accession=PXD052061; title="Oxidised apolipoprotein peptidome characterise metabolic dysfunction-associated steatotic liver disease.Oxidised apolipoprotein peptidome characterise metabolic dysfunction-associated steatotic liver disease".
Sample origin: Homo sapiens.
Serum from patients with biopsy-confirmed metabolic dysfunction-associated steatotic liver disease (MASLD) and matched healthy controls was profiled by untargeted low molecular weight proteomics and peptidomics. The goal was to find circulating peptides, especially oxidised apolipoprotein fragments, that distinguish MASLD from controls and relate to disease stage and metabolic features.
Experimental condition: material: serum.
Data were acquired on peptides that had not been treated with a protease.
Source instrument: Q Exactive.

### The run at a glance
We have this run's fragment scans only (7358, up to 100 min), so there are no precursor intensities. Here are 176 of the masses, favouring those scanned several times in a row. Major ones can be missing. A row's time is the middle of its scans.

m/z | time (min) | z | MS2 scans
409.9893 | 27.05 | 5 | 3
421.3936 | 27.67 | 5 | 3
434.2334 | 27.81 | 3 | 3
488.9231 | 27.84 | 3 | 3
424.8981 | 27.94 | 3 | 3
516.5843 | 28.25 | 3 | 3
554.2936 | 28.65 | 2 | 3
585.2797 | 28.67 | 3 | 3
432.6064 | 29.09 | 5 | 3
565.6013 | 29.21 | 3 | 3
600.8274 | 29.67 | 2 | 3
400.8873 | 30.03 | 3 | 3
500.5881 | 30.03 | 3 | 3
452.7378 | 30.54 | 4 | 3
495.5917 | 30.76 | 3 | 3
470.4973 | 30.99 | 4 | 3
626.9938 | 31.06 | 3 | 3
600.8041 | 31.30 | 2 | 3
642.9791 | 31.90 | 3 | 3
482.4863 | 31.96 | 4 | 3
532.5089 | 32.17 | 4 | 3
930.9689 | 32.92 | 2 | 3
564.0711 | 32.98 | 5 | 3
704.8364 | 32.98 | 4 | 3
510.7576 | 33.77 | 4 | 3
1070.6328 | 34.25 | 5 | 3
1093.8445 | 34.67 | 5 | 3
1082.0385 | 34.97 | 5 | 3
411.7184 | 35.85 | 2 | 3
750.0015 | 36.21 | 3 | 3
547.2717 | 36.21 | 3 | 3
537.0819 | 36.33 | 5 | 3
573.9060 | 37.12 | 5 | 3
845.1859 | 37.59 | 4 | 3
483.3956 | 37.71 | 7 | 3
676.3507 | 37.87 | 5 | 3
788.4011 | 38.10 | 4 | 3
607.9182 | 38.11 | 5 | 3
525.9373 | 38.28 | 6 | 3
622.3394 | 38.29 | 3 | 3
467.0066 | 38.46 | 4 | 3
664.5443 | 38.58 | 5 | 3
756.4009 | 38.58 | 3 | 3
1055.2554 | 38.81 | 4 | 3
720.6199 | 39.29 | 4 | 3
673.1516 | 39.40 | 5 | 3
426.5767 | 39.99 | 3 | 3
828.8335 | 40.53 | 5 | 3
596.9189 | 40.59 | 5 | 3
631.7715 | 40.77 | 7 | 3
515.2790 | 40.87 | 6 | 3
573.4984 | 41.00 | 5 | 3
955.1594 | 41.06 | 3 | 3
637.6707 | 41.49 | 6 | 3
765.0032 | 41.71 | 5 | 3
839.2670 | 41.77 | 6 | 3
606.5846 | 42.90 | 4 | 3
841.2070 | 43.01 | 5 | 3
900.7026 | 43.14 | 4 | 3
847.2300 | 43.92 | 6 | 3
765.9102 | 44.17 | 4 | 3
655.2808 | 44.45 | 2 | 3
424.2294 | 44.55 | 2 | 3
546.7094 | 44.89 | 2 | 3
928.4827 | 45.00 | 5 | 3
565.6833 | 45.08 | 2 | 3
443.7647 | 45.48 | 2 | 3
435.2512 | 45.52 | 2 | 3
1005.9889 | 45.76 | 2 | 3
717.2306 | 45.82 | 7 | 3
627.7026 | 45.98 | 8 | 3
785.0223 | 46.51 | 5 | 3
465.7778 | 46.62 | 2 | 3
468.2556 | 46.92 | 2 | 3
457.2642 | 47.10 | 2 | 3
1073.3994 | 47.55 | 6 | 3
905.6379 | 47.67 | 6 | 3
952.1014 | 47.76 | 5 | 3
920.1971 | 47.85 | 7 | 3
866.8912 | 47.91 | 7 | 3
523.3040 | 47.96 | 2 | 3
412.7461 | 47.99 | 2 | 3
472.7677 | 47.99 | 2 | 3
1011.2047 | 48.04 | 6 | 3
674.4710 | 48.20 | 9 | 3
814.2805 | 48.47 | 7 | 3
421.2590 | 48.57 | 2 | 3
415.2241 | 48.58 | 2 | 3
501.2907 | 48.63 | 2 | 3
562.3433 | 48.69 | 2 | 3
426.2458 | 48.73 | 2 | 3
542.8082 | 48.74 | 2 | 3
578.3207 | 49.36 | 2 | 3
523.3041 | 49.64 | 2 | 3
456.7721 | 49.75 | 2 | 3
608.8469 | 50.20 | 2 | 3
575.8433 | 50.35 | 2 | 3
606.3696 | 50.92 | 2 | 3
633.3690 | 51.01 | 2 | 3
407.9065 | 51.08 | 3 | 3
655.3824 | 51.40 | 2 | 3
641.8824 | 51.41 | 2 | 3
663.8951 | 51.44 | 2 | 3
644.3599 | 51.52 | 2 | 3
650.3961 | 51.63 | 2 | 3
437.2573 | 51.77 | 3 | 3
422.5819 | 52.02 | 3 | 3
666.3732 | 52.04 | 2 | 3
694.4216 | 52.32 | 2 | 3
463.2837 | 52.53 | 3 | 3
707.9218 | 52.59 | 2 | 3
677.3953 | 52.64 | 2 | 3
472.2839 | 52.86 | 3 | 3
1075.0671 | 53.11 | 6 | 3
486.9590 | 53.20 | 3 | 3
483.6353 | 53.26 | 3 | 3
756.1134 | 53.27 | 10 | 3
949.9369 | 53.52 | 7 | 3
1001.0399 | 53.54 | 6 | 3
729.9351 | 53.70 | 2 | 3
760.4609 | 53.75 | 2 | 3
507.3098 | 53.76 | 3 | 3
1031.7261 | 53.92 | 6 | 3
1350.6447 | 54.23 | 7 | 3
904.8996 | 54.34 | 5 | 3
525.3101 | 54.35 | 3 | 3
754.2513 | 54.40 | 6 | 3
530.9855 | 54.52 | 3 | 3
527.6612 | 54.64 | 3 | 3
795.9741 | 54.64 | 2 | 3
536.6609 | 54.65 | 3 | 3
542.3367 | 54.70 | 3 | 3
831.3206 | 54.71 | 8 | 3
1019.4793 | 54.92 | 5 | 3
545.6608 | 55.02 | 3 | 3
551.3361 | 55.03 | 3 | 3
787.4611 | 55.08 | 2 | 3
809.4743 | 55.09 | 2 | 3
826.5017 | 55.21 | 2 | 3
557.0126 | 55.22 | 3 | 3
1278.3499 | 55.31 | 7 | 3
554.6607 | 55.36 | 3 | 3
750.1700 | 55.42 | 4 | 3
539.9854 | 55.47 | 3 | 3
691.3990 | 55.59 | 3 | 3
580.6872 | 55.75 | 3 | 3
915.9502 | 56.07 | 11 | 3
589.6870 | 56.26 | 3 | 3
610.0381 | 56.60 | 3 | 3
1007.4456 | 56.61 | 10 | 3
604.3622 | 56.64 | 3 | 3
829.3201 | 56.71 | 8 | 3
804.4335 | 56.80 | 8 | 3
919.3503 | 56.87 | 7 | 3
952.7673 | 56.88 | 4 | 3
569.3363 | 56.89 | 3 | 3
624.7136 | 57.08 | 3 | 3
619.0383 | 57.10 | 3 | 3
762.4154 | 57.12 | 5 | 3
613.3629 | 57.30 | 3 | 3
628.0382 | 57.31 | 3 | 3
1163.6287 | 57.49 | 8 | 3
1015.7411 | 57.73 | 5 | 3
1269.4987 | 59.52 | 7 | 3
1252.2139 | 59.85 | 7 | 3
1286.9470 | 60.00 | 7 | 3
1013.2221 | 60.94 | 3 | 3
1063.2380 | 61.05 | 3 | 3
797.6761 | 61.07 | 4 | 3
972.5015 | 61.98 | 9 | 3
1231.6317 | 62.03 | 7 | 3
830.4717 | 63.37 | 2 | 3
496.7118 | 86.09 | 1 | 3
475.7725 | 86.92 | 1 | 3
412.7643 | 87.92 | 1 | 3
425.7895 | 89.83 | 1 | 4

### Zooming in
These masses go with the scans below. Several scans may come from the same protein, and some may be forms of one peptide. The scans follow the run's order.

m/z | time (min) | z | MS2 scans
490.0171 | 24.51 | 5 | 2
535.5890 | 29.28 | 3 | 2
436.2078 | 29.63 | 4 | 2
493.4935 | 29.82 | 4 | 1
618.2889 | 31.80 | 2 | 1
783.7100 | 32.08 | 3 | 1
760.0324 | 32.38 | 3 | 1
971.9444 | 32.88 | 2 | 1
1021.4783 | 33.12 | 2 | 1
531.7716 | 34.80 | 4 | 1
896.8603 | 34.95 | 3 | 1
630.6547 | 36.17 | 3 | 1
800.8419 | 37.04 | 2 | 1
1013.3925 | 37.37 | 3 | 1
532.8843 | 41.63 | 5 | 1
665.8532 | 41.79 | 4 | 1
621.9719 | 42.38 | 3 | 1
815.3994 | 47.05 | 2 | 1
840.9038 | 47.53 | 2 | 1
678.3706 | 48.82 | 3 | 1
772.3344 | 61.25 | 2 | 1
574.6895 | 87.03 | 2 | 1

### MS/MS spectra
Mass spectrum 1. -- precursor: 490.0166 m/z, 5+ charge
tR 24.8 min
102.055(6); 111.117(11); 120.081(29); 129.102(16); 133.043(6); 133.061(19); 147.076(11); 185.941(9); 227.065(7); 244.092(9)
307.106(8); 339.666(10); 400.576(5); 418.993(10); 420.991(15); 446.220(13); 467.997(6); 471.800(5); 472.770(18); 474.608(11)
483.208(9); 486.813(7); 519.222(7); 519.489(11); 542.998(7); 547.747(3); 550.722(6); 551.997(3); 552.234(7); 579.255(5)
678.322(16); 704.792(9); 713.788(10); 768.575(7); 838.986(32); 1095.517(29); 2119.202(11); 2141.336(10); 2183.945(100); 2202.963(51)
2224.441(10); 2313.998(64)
Proposed peptide: DQESC(+57.02)KGRC(+57.02)TEGFNVDKKC(+57.02)Q [90%]
From: Vitronectin (VTN, P04004)
Peak assignments: 2313.998 (y19-NH3); 2202.963 (y18); 1095.517 (y9); 120.081 (F immonium); 678.322 (y5); 446.220 (y7²⁺); 147.076 (y1); 339.666 (y5²⁺); 244.092 (b2); 307.106 (y2); 227.065 (b2-NH3); 133.043 (C(cam) immonium); 102.055 (E immonium)

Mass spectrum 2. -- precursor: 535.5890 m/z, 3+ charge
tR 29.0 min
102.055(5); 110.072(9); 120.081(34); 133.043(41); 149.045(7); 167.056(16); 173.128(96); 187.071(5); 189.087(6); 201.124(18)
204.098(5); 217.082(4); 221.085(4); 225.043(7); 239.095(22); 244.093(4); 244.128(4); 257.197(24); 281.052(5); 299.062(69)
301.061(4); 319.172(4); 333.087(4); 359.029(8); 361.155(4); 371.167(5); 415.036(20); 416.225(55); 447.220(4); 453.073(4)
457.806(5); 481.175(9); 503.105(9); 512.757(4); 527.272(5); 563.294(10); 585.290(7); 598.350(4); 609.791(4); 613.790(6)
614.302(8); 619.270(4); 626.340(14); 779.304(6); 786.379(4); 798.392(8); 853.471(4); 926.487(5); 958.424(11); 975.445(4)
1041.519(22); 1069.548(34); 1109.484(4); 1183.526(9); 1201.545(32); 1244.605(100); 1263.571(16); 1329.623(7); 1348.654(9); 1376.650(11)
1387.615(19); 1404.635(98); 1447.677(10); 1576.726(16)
Proposed peptide: SLC(+57.02)PRLVC(+57.02)GDKDQG [99%]
From: Apolipoprotein C-IV (APOC4, P55056)
Peak assignments: 1244.605 (y11); 1404.635 (y12); 173.128 (a2); 133.043 (C(cam) immonium); 1387.615 (y12-NH3); 201.124 (b2); 626.340 (int PRLVC(+57.02)); 614.302 (b5); 779.304 (y7); 204.098 (y2); 527.272 (int LC(+57.02)PR); 187.071 (y2-NH3); 447.220 (y4); 361.155 (b3); 619.270 (y6); 333.087 (int C(+57.02)GD)

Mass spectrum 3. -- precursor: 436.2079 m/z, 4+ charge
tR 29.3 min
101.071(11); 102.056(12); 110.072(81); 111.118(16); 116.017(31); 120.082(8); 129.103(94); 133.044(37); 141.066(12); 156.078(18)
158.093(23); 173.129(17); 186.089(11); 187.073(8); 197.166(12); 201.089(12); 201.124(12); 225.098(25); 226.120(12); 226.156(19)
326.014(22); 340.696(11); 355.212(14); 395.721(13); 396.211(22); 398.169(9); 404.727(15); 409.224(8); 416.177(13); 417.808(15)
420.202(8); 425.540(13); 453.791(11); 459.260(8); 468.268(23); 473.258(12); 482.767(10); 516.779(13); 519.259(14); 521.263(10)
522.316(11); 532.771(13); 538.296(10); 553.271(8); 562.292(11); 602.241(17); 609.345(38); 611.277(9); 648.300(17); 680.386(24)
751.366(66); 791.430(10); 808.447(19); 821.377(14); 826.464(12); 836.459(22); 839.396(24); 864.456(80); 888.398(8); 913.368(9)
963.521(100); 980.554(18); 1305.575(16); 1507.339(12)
Proposed peptide: HSLC(+57.02)PRLVC(+57.02)GDKDQG [90%]
From: Apolipoprotein C-IV (APOC4, P55056)
Peak assignments: 963.521 (b8); 110.072 (H immonium); 864.456 (b7); 751.366 (b6); 133.044 (C(cam) immonium); 225.098 (b2); 836.459 (a7); 602.241 (y6-NH3); 648.300 (b11²⁺); 416.177 (int GDKD); 473.258 (b8-H2O²⁺); 186.089 (y2-H2O); 101.071 (Q immonium); 187.073 (y2-NH3); 553.271 (b9-H2O²⁺)

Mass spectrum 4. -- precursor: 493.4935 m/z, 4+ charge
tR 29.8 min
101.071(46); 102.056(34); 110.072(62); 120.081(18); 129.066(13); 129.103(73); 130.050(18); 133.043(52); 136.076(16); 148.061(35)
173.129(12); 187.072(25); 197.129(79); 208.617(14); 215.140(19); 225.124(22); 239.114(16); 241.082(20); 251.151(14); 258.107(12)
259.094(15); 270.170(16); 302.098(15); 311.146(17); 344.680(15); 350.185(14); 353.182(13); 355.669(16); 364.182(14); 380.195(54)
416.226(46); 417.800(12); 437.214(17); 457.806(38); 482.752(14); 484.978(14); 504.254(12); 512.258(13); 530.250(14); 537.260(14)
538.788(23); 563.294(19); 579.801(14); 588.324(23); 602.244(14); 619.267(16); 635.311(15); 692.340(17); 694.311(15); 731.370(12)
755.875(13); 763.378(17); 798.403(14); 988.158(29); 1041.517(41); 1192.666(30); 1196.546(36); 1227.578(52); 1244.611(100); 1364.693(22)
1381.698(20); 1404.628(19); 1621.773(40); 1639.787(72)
Against scan 2, the neutral mass is about 366.20 Da heavier. The peaks in common include scan 2's y6, y11 and y12.
Proposed peptide: KTHSLC(+57.02)PRLVC(+57.02)GDKDQG [90%]
From: Apolipoprotein C-IV (APOC4, P55056)
Peak assignments: 1244.611 (y11); 110.072 (H immonium); 1227.578 (y11-NH3); 133.043 (C(cam) immonium); 101.071 (Q immonium); 1192.666 (b10); 187.072 (y2-NH3); 588.324 (b10-NH3²⁺); 538.788 (b9-NH3²⁺); 1404.628 (y12); 437.214 (b4-NH3); 355.669 (b6-NH3²⁺); 619.267 (y6); 694.311 (y12-NH3²⁺); 302.098 (y3-NH3); 350.185 (b3-NH3); 364.182 (b6²⁺); 602.244 (y6-NH3)

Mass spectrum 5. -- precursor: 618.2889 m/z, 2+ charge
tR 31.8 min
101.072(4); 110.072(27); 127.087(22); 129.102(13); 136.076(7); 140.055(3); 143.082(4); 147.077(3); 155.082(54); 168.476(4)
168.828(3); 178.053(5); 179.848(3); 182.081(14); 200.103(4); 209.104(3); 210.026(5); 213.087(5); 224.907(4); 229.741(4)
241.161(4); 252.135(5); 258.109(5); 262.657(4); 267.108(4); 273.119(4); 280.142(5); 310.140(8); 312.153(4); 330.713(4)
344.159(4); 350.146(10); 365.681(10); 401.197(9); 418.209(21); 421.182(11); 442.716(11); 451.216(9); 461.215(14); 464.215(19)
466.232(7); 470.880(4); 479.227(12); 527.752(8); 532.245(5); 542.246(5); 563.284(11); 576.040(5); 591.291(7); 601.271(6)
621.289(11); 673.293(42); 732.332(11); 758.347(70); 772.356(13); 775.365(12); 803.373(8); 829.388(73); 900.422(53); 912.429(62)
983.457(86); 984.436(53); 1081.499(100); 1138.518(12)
Proposed peptide: PGPPDVPDHAAY [99%]
From: Inter-alpha-trypsin inhibitor heavy chain H4 (ITIH4, Q14624)
Peak assignments: 1081.499 (y10); 983.457 (b10); 912.429 (b9); 155.082 (b2); 984.436 (y9); 673.293 (y6); 110.072 (H immonium); 127.087 (a2); 464.215 (b5); 461.215 (y4); 182.081 (y1); 772.356 (y7); 775.365 (b8); 1138.518 (y11); 421.182 (int PDHA); 563.284 (b6); 621.289 (int PPDVPD); 350.146 (int PDH); 310.140 (int PPD); 527.752 (b11²⁺); 136.076 (Y immonium); 532.245 (y10-H2O²⁺); 213.087 (int PD); 280.142 (int HAA); 252.135 (b3); 143.082 (int AA); 209.104 (int HA)

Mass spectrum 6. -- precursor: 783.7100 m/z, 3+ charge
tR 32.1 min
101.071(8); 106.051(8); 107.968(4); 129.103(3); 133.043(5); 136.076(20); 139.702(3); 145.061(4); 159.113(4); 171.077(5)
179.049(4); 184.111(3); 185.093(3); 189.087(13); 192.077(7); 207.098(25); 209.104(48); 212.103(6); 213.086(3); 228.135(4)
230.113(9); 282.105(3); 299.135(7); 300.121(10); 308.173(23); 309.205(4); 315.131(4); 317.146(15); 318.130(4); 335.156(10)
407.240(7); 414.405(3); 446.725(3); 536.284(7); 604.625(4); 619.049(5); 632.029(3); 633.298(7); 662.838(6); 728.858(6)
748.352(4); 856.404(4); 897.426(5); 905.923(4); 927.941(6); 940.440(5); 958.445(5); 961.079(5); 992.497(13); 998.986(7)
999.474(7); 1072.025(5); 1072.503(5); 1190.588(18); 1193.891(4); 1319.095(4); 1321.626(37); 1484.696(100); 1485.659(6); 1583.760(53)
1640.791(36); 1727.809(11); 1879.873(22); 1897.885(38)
Proposed peptide: AHVVEGNREPTMYVGSTSVQTS [99%]
From: Complement C1s subcomponent (C1S, P09871)
Peak assignments: 1484.696 (b13); 1583.760 (b14); 209.104 (b2); 1897.885 (b18-H2O); 1321.626 (b12); 1640.791 (b15); 207.098 (y2); 308.173 (b3); 136.076 (Y immonium); 1190.588 (b11); 317.146 (y3-H2O); 189.087 (y2-H2O); 992.497 (b9); 1727.809 (b16); 335.156 (y3); 230.113 (int QT); 101.071 (Q immonium); 106.051 (y1); 407.240 (b4); 998.986 (b19-H2O²⁺); 999.474 (b19-NH3²⁺); 536.284 (b5); 212.103 (int QT-H2O); 1072.503 (b10-NH3); 958.445 (b18²⁺); 1072.025 (b20²⁺); 905.923 (b17-H2O²⁺); 748.352 (y8-H2O); 228.135 (int VQ); 318.130 (y3-NH3); 145.061 (int GS)

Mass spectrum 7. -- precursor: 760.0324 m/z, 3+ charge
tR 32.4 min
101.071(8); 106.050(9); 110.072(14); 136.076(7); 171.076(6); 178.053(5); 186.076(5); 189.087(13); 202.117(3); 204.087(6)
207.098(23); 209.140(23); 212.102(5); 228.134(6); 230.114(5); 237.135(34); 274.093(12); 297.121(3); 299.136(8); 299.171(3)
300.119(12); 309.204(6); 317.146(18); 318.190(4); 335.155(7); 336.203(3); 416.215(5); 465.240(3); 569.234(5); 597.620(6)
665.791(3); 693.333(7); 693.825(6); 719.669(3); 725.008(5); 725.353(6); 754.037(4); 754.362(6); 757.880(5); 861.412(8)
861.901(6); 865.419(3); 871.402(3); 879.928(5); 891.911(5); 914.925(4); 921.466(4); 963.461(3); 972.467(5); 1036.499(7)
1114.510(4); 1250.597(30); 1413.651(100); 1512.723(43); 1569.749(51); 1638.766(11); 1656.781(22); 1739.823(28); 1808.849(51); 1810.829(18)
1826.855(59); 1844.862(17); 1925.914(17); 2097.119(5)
Against scan 6, this peptide measures about 71.03 Da lighter. The peaks in common include that scan's y1, y2 and y3. Shifted by that mass: scan 6's b3 to 237.135 (b2 here), b4 to 336.203 (b3 here), b5 to 465.240 (b4 here), b12 to 1250.597 (b11 here), b13 to 1413.651 (b12 here).
Proposed peptide: HVVEGNREPTMYVGSTSVQTS [99%]
From: Complement C1s subcomponent (C1S, P09871)
Peak assignments: 1413.651 (b12); 1826.855 (b17-H2O); 1569.749 (b14); 1512.723 (b13); 237.135 (b2); 1250.597 (b11); 1739.823 (b16-H2O); 207.098 (y2); 209.140 (a2); 1656.781 (b15); 317.146 (y3-H2O); 1925.914 (b18-H2O); 1844.862 (b17); 110.072 (H immonium); 189.087 (y2-H2O); 1638.766 (b15-H2O); 106.050 (y1); 101.071 (Q immonium); 335.155 (y3); 136.076 (Y immonium); 1036.499 (b19²⁺); 754.362 (prec-NH3³⁺); 228.134 (int VQ); 230.114 (int QT); 212.102 (int QT-H2O); 416.215 (y4-H2O); 972.467 (b18²⁺); 318.190 (b3-H2O); 336.203 (b3); 865.419 (y9); 202.117 (int QT-CO); 963.461 (b18-H2O²⁺); 465.240 (b4)

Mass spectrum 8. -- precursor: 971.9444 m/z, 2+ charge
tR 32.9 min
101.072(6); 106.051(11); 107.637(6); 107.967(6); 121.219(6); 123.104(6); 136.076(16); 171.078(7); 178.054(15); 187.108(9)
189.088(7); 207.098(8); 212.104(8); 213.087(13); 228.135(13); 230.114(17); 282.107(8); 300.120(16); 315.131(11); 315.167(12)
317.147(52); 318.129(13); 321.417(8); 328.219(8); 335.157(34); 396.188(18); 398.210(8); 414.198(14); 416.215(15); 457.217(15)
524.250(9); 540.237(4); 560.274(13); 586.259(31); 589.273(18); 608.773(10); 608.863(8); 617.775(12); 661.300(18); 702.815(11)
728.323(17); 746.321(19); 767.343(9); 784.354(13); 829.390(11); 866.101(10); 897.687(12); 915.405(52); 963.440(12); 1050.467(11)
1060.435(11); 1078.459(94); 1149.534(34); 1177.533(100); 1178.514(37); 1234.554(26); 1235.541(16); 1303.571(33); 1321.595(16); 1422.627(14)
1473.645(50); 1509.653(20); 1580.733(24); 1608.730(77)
Compared with scan 7, the neutral mass is about 335.20 Da lighter. Recurring here: that scan's y1, y2 and y3. Moved by the same mass: scan 7's b11 to 915.405 (b8 here), b12 to 1078.459 (b9 here), b13 to 1177.533 (b10 here), b14 to 1234.554 (b11 here), b15 to 1321.595 (b12 here).
Proposed peptide: EGNREPTMYVGSTSVQTS [99%]
From: Complement C1s subcomponent (C1S, P09871)
Peak assignments: 1177.533 (b10); 1078.459 (b9); 1608.730 (b15); 915.405 (b8); 317.147 (y3-H2O); 335.157 (y3); 1149.534 (a10); 1303.571 (b12-H2O); 586.259 (b5); 1234.554 (b11); 1580.733 (a15); 1509.653 (b14); 746.321 (b14-H2O²⁺); 661.300 (b12²⁺); 589.273 (b10²⁺); 230.114 (int QT); 136.076 (Y immonium); 1321.595 (b12); 416.215 (y4-H2O); 457.217 (b4); 1422.627 (b13); 318.129 (y3-NH3); 784.354 (b7); 228.135 (int VQ); 963.440 (prec-NH3²⁺); 617.775 (b11²⁺); 315.167 (int SVQ); 1060.435 (b9-H2O); 702.815 (b13-H2O²⁺); 106.051 (y1); 1050.467 (a9); 608.773 (b11-H2O²⁺); 767.343 (b7-NH3); 187.108 (int SV); 212.104 (int QT-H2O); 207.098 (y2); 189.088 (y2-H2O); 101.072 (Q immonium)

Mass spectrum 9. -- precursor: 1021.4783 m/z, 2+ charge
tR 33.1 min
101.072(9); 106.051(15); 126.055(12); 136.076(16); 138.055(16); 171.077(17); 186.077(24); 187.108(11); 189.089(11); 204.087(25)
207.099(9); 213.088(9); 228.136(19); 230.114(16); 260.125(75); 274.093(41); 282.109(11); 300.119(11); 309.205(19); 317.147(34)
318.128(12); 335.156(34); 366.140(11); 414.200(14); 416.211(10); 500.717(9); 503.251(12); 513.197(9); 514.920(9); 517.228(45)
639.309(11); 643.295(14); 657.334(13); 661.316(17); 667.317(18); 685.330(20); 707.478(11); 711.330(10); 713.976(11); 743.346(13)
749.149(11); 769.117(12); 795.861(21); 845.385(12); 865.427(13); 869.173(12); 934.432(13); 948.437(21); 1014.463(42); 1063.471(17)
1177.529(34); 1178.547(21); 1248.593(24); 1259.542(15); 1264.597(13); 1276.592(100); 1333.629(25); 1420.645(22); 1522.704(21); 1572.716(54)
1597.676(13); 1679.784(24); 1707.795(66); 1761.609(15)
Against scan 8, the neutral mass is about 99.07 Da heavier. Recurring here: that scan's y1, y2 and y3. Moved by the same mass: scan 8's b5 to 685.330 (b6 here), b8 to 1014.463 (b9 here), b9 to 1177.529 (b10 here), b10 to 1276.592 (b11 here), b11 to 1333.629 (b12 here).
Proposed peptide: VEGNREPTMYVGSTSVQTS [99%]
From: Complement C1s subcomponent (C1S, P09871)
Peak assignments: 1276.592 (b11); 1707.795 (b16); 1014.463 (b9); 335.156 (y3); 317.147 (y3-H2O); 1177.529 (b10); 1333.629 (b12); 1420.645 (b13); 795.861 (b15-H2O²⁺); 685.330 (b6); 667.317 (b12²⁺); 136.076 (Y immonium); 106.051 (y1); 657.334 (a6); 865.427 (y9); 318.128 (y3-NH3); 503.251 (y5-H2O); 845.385 (b16-H2O²⁺); 189.089 (y2-H2O); 416.211 (y4-H2O); 101.072 (Q immonium); 207.099 (y2)

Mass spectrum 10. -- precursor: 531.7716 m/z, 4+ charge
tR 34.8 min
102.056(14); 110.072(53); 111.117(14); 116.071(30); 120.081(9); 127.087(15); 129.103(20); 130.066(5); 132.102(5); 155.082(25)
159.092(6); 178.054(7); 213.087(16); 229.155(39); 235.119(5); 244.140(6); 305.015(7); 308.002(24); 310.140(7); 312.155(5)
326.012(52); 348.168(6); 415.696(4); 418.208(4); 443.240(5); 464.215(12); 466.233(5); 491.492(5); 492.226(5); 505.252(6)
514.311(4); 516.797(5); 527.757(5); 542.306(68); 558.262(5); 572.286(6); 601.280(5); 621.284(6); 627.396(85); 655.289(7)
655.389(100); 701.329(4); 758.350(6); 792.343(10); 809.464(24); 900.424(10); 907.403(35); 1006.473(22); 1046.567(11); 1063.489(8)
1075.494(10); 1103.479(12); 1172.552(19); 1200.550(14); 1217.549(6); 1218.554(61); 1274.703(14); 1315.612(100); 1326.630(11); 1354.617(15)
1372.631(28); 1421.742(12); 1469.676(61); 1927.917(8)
Proposed peptide: SRQLGLPGPPDVPDHAAYHP [99%]
From: Inter-alpha-trypsin inhibitor heavy chain H4 (ITIH4, Q14624)
Peak assignments: 655.389 (b6); 1315.612 (y12); 627.396 (a6); 542.306 (b5); 1218.554 (y11); 1469.676 (y14); 110.072 (H immonium); 907.403 (y8); 116.071 (y1); 1372.631 (y13); 155.082 (int PG); 809.464 (b8); 1006.473 (y9); 213.087 (int PD); 127.087 (int PG-CO); 1354.617 (y13-H2O); 1200.550 (y11-H2O); 464.215 (int PGPPD); 792.343 (y7-H2O); 310.140 (int PPD); 655.289 (int PDHAAY); 244.140 (b2); 348.168 (y6²⁺); 621.284 (int PPDVPD); 235.119 (y2-H2O); 558.262 (y5); 312.155 (int PDV); 514.311 (a5)

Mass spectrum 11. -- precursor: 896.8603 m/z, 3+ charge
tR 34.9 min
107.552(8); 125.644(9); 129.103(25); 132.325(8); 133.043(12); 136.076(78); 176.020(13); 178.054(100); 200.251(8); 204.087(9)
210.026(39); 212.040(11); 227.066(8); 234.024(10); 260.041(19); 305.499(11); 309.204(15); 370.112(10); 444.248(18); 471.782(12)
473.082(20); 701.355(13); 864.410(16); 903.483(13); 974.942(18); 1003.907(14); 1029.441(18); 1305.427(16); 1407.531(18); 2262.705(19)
Proposed peptide: none found

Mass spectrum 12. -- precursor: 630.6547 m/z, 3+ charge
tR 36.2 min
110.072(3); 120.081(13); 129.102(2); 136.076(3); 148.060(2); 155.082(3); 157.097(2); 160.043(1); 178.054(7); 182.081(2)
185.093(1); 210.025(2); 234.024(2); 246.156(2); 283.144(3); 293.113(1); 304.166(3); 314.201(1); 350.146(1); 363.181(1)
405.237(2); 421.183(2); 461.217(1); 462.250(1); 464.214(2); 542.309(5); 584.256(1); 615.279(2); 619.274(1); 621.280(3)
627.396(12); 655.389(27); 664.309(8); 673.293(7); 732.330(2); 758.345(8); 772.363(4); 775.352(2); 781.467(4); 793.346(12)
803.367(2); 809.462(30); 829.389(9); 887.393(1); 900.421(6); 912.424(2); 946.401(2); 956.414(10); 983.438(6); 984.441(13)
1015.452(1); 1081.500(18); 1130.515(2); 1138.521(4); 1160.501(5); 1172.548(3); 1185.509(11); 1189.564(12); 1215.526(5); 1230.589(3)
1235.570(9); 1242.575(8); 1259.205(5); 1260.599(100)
Against scan 10, the neutral mass is about 234.12 Da lighter. Shared peaks include that scan's b5, b6 and b8. Shifted by that mass: that scan's y8 to 673.293 (y6 here), y9 to 772.363 (y7 here), y11 to 984.441 (y9 here), y12 to 1081.500 (y10 here), y13 to 1138.521 (y11 here).
Proposed peptide: SRQLGLPGPPDVPDHAAY [99%]
From: Inter-alpha-trypsin inhibitor heavy chain H4 (ITIH4, Q14624)
Peak assignments: 809.462 (b8); 655.389 (b6); 1081.500 (y10); 984.441 (y9); 627.396 (a6); 1235.570 (y12); 673.293 (y6); 542.309 (b5); 781.467 (a8); 1138.521 (y11); 772.363 (y7); 136.076 (Y immonium); 110.072 (H immonium); 464.214 (int PGPPD); 421.183 (int PDHA); 405.237 (b8²⁺); 182.081 (y1); 461.217 (y4); 350.146 (int PDH); 887.393 (y8)

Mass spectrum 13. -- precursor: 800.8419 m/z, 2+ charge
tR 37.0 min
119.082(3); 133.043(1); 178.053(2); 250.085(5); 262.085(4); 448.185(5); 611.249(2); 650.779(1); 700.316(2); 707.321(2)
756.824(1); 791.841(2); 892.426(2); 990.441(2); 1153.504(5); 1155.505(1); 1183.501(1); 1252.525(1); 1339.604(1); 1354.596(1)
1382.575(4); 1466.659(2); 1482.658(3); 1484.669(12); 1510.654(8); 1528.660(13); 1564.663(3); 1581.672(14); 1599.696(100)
Proposed peptide: TC(+57.02)WDGKLEYPTC(+57.02)A [90%]
From: Complement factor H-related protein 1 (CFHR1, Q03591) (or a close relative)
Peak assignments: 1153.504 (b9); 448.185 (y4); 250.085 (y2); 262.085 (b2); 791.841 (prec-H2O²⁺); 611.249 (y5); 990.441 (b8); 133.043 (C(cam) immonium); 1339.604 (y11)

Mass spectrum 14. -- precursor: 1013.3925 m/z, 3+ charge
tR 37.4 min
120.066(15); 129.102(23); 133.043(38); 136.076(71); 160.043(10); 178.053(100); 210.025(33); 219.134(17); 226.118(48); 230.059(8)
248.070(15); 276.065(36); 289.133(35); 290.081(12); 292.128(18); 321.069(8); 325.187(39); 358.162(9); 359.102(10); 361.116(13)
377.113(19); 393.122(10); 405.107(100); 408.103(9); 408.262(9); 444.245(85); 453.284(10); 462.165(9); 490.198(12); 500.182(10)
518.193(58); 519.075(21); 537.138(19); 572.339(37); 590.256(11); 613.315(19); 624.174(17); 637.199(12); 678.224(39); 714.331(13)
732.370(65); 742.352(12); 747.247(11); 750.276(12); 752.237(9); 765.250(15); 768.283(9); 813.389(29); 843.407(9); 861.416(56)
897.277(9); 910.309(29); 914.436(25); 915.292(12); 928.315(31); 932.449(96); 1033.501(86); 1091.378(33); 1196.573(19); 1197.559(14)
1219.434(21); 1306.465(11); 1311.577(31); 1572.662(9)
Proposed peptide: C(+57.02)DELC(+57.02)SYYQSC(+57.02)C(+57.02)TDYTAEC(+57.02)KPQVT [99%]
From: Vitronectin (VTN, P04004)
Peak assignments: 405.107 (b3); 932.449 (y8); 1033.501 (y9); 444.245 (y4); 136.076 (Y immonium); 732.370 (y6); 518.193 (b4); 861.416 (y7); 226.118 (int PQ); 678.224 (b5); 325.187 (int PQV); 133.043 (a1); 572.339 (y5); 276.065 (b2); 289.133 (int C(+57.02)K); 1091.378 (b8); 928.315 (b7); 1311.577 (y11); 910.309 (b7-H2O); 914.436 (y8-H2O); 1219.434 (b9); 377.113 (a3); 1196.573 (y10); 292.128 (int YQ); 219.134 (y2); 248.070 (a2); 120.066 (y1); 765.250 (b6); 361.116 (int AEC(+57.02)); 290.081 (int EC(+57.02)); 490.198 (a4); 747.247 (b6-H2O); 1306.465 (b10); 453.284 (int KPQV); 500.182 (b4-H2O); 408.103 (int SC(+57.02)C(+57.02)); 358.162 (int DEL); 1572.662 (y13); 843.407 (y7-H2O); 462.165 (int TAEC(+57.02)); 321.069 (int C(+57.02)C(+57.02))

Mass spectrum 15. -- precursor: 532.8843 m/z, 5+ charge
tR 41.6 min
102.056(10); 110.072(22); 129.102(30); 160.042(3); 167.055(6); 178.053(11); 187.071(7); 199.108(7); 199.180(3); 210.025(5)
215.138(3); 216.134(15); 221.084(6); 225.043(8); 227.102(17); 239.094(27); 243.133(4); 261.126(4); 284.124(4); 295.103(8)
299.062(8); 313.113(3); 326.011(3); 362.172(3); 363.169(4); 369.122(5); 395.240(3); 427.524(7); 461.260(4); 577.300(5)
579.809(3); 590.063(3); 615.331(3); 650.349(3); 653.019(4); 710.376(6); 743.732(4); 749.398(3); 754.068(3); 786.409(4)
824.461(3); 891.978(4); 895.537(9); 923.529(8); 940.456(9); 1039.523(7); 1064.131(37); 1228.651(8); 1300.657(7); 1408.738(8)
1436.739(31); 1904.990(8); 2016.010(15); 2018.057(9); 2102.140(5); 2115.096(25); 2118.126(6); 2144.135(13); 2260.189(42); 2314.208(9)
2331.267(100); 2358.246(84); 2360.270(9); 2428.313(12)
Proposed peptide: SKM(+15.99)LTPEHVFIHPGWKLLEVPEG [99%]
From: Complement C1s subcomponent (C1S, P09871)
Peak assignments: 2260.189 (b19); 1436.739 (b12); 110.072 (H immonium); 216.134 (b2); 102.056 (E immonium); 940.456 (b8); 2018.057 (b17); 1408.738 (a12); 1904.990 (b16); 1228.651 (b21²⁺); 187.071 (y2-H2O); 1039.523 (b9); 199.108 (b2-NH3); 577.300 (b5); 284.124 (y3-H2O); 363.169 (b3); 754.068 (b19³⁺); 362.172 (int M(+15.99)LT)

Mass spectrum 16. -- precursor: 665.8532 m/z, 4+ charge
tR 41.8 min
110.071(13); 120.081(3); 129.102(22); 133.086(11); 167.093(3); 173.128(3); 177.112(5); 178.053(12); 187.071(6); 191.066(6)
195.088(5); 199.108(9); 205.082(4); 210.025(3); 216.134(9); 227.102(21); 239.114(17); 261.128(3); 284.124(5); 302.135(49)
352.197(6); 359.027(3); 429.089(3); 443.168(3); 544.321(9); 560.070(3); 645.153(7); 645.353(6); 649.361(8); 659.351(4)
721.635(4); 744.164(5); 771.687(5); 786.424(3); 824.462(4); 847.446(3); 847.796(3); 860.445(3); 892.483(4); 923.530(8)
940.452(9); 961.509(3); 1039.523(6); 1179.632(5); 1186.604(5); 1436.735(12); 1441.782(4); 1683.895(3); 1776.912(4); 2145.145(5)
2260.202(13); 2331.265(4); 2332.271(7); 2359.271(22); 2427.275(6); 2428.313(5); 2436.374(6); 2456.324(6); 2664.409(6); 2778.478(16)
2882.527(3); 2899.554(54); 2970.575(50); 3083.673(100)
The same neutral mass as scan 15, at another charge and at about the same time. Recurring here: scan 15's b2, b8, b9, b12 and b19.
Proposed peptide: SKM(+15.99)LTPEHVFIHPGWKLLEVPEG [90%]
From: Complement C1s subcomponent (C1S, P09871)
Peak assignments: 302.135 (y3); 2359.271 (b20); 2260.202 (b19); 110.071 (H immonium); 1436.735 (b12); 940.452 (b8); 216.134 (b2); 199.108 (b2-NH3); 2332.271 (a20+i); 2456.324 (b21); 187.071 (y2-H2O); 2427.275 (y21-H2O); 1039.523 (b9); 1186.604 (b10); 2428.313 (a21); 284.124 (y3-H2O); 1776.912 (b15); 2331.265 (a20); 205.082 (y2); 120.081 (F immonium)

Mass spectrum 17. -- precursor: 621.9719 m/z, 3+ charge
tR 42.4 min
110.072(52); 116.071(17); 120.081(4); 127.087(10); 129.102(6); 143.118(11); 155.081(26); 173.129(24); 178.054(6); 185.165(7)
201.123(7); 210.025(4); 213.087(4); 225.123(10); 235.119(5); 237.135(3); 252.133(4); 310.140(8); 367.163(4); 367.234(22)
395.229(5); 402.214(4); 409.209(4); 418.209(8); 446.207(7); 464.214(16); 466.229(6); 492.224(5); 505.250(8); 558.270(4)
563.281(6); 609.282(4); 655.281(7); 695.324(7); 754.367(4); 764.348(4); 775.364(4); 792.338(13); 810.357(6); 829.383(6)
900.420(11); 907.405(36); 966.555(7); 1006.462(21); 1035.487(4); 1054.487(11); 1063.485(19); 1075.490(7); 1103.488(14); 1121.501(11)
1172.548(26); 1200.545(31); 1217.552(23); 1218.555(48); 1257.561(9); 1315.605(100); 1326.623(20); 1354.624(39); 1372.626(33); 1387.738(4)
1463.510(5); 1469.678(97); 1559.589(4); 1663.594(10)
Against scan 10, the neutral mass is about 260.16 Da lighter. Recurring here: that scan's y1, y5, y8, y11, y12, y13 and y14. Moved by the same mass: scan 10's b6 to 395.229 (b4 here).
Proposed peptide: (-17.03)-QLGLPGPPDVPDHAAYHP [99%]
From: Inter-alpha-trypsin inhibitor heavy chain H4 (ITIH4, Q14624)
Peak assignments: 1315.605 (y12); 1469.678 (y14); 110.072 (H immonium); 1218.555 (y11); 1354.624 (y13-H2O); 907.405 (y8); 1372.626 (y13); 1200.545 (y11-H2O); 155.081 (int PG); 367.234 (a4); 116.071 (y1); 464.214 (int PGPPD); 1103.488 (y10-H2O); 792.338 (y7-H2O); 1121.501 (y10); 127.087 (int PG-CO); 225.123 (b2); 310.140 (int PPD); 655.281 (int PDHAAY); 695.324 (y6); 810.357 (y7); 563.281 (int PGPPDV); 395.229 (b4); 235.119 (y2-H2O); 492.224 (int PDHAA); 252.133 (int PGP); 558.270 (y5); 409.209 (int PPDV); 367.163 (int GPPD); 213.087 (int PD)

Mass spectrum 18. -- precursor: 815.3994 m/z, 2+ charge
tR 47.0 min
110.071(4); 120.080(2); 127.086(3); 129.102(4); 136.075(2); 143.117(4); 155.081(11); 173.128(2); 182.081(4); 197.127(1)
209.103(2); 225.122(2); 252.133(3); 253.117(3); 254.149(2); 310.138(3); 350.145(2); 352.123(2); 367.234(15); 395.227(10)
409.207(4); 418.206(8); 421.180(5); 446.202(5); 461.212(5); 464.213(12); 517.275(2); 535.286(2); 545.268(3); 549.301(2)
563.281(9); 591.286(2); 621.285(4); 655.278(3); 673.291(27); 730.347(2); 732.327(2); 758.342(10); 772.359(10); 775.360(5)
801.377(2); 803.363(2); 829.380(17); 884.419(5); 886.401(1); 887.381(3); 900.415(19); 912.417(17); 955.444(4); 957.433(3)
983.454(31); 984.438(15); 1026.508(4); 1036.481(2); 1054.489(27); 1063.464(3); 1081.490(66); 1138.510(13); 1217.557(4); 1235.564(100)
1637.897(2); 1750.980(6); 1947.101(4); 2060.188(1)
Against scan 17, the neutral mass is about 234.11 Da lighter. Recurring here: scan 17's b2 and b4. Moved by the same mass: that scan's y6 to 461.212 (y4 here), y8 to 673.291 (y6 here), y10 to 887.381 (y8 here), y11 to 984.438 (y9 here), y12 to 1081.490 (y10 here).
Proposed peptide: (-17.03)-QLGLPGPPDVPDHAAY [99%]
From: Inter-alpha-trypsin inhibitor heavy chain H4 (ITIH4, Q14624)
Peak assignments: 1235.564 (y12); 1081.490 (y10); 673.291 (y6); 984.438 (y9); 367.234 (a4); 1138.510 (y11); 464.213 (int PGPPD); 155.081 (int PG); 395.227 (b4); 772.359 (y7); 563.281 (int PGPPDV); 421.180 (int PDHA); 461.212 (y4); 182.081 (y1); 110.071 (H immonium); 409.207 (int PPDV); 1217.557 (y12-H2O); 621.285 (int PPDVPD); 253.117 (y2); 310.138 (int PPD); 127.086 (int PG-CO); 252.133 (int PGP); 655.278 (y6-H2O); 887.381 (y8); 225.122 (b2); 350.145 (int PDH); 549.301 (b6); 136.075 (Y immonium); 209.103 (int HA); 254.149 (a3); 197.127 (a2)

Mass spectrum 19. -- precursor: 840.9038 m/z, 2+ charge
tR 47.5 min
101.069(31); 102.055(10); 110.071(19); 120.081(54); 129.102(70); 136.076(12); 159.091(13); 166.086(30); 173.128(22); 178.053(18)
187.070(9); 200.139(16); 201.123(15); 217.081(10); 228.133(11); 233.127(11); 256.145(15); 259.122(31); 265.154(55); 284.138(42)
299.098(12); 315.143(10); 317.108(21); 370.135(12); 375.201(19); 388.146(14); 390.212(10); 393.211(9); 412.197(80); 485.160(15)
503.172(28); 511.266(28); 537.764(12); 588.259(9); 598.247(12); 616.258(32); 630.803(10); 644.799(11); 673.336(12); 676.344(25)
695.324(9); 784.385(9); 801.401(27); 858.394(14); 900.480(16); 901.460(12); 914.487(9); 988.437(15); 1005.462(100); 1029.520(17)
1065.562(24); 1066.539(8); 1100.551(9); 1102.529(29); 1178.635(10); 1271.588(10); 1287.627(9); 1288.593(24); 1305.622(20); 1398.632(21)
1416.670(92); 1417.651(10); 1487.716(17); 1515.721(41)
Proposed peptide: GGSDADIKNFPWQVF [99%]
From: Complement C1s subcomponent (C1S, P09871)
Peak assignments: 1005.462 (b10); 412.197 (int PWQ); 265.154 (y2); 120.081 (F immonium); 284.138 (int PW); 1515.721 (b14); 616.258 (b7); 101.069 (Q immonium); 166.086 (y1); 511.266 (int PWQV); 503.172 (b6); 676.344 (y5); 1288.593 (b12); 317.108 (b4); 1398.632 (b13-H2O); 375.201 (y3-H2O); 200.139 (int QV-CO); 485.160 (b6-H2O); 256.145 (int PW-CO); 988.437 (b10-NH3); 388.146 (b5); 858.394 (b9); 159.091 (W immonium); 370.135 (b5-H2O); 299.098 (b4-H2O); 598.247 (b7-H2O); 644.799 (b12²⁺); 228.133 (int QV); 1178.635 (y9); 390.212 (int KNF); 315.143 (int WQ); 393.211 (y3); 187.070 (int DA); 588.259 (a7)

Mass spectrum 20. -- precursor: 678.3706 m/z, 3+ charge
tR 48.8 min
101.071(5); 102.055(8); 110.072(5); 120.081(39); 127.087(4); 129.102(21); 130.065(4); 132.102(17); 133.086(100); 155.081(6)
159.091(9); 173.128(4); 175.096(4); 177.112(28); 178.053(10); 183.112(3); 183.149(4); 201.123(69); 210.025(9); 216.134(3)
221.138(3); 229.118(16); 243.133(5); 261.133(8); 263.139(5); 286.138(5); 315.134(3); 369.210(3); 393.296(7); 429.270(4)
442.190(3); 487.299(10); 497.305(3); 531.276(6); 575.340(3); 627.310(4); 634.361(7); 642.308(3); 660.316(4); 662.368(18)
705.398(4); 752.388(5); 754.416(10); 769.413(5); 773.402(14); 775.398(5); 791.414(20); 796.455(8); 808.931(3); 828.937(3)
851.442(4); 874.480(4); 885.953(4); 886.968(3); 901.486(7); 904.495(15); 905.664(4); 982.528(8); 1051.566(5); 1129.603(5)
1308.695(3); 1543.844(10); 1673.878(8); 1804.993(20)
Proposed peptide: DLGPLTKAWFLESKDSLL [99%]
From: Apolipoprotein C-IV (APOC4, P55056)
Peak assignments: 201.123 (a2); 120.081 (F immonium); 791.414 (y7); 1804.993 (y16); 662.368 (y6); 132.102 (y1); 229.118 (b2); 904.495 (y8); 773.402 (y7-H2O); 159.091 (W immonium); 982.528 (b9); 796.455 (b8); 102.055 (E immonium); 155.081 (int GP); 286.138 (b3); 1051.566 (y9); 243.133 (int LE); 1129.603 (b10); 769.413 (y13²⁺); 885.953 (b16-H2O²⁺); 874.480 (y15²⁺); 127.087 (int GP-CO); 851.442 (b15²⁺); 369.210 (int GPLT); 575.340 (y5); 1308.695 (y11); 216.134 (int SK)

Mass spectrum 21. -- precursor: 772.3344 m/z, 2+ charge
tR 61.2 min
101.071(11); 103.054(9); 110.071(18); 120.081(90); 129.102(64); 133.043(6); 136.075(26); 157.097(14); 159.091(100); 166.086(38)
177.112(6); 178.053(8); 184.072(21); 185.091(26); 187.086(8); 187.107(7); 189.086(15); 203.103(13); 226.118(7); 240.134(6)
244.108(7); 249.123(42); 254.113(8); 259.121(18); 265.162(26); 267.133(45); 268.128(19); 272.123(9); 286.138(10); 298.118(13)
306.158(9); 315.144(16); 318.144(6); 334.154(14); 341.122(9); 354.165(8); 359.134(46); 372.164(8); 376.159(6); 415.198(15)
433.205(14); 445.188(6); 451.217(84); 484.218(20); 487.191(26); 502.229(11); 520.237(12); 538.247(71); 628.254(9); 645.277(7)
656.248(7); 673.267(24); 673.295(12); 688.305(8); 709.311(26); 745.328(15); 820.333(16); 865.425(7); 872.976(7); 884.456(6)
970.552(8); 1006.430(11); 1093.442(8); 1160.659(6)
Proposed peptide: DGWQWFWSPSTF [99%]
From: Apolipoprotein C-IV (APOC4, P55056)
Peak assignments: 159.091 (W immonium); 120.081 (F immonium); 451.217 (y4); 538.247 (y5); 359.134 (b3); 267.133 (y2); 249.123 (y2-H2O); 166.086 (y1); 185.091 (int SP); 487.191 (b4); 673.267 (b5); 268.128 (int PST-H2O); 315.144 (int WQ); 820.333 (b6); 189.086 (int ST); 433.205 (y4-H2O); 157.097 (int SP-CO); 334.154 (int WF); 520.237 (y5-H2O); 101.071 (Q immonium); 1006.430 (b7); 286.138 (int PST); 341.122 (b3-H2O); 272.123 (int SPS); 306.158 (int WF-CO); 1093.442 (b8); 354.165 (y3); 372.164 (int GWQ); 254.113 (int SPS-H2O); 645.277 (a5); 244.108 (int GW); 656.248 (b5-NH3)

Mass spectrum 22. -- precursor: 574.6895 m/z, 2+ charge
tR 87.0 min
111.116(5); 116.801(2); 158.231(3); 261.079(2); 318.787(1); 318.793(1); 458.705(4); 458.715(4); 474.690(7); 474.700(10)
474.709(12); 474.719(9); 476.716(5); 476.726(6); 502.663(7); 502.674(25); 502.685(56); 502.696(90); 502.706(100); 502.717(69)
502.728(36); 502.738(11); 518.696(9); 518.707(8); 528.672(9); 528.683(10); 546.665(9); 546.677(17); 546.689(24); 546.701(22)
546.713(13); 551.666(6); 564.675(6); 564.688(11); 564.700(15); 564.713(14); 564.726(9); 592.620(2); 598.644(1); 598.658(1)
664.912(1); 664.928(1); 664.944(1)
Proposed peptide: not identified

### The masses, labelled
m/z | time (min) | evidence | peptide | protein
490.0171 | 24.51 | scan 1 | DQESC(+57.02)KGRC(+57.02)TEGFNVDKKC(+57.02)Q | VTN
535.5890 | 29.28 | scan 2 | SLC(+57.02)PRLVC(+57.02)GDKDQG | APOC4
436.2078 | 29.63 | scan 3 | HSLC(+57.02)PRLVC(+57.02)GDKDQG | APOC4
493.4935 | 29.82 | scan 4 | KTHSLC(+57.02)PRLVC(+57.02)GDKDQG | APOC4
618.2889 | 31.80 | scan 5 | PGPPDVPDHAAY | ITIH4
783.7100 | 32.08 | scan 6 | AHVVEGNREPTMYVGSTSVQTS | C1S
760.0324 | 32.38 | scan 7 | HVVEGNREPTMYVGSTSVQTS | C1S
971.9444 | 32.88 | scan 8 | EGNREPTMYVGSTSVQTS | C1S
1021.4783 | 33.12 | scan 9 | VEGNREPTMYVGSTSVQTS | C1S
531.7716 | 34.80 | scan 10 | SRQLGLPGPPDVPDHAAYHP | ITIH4
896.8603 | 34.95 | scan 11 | unassigned | -
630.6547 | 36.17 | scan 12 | SRQLGLPGPPDVPDHAAY | ITIH4
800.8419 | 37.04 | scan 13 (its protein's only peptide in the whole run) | TC(+57.02)WDGKLEYPTC(+57.02)A | CFHR1 (or a close relative) (rests on one peptide)
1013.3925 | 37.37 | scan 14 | C(+57.02)DELC(+57.02)SYYQSC(+57.02)C(+57.02)TDYTAEC(+57.02)KPQVT | VTN
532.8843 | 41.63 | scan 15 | SKM(+15.99)LTPEHVFIHPGWKLLEVPEG | C1S
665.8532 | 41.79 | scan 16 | SKM(+15.99)LTPEHVFIHPGWKLLEVPEG | C1S
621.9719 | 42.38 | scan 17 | (-17.03)-QLGLPGPPDVPDHAAYHP | ITIH4
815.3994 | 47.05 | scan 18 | (-17.03)-QLGLPGPPDVPDHAAY | ITIH4
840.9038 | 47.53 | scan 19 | GGSDADIKNFPWQVF | C1S
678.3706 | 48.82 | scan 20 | DLGPLTKAWFLESKDSLL | APOC4
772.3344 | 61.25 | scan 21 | DGWQWFWSPSTF | APOC4
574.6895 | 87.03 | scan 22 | unassigned | -

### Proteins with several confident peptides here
- Scans 1 and 14: 2 peptides of Vitronectin (VTN, P04004). These scans cover residues 20-63 of its 478 residues.
- Scans 2, 3, 4, 20 and 21: 5 peptides of Apolipoprotein C-IV (APOC4, P55056). These scans cover residues 67-78, 92-109 and 111-127 of its 127 residues.
- Scans 5, 10, 12, 17 and 18: 5 peptides of Inter-alpha-trypsin inhibitor heavy chain H4 (ITIH4, Q14624). These scans cover residues 667-686 of its 930 residues.
- Scans 6, 7, 8, 9, 15, 16 and 19: 6 peptides of Complement C1s subcomponent (C1S, P09871). These scans cover residues 440-454, 474-495 and 500-522 of its 688 residues.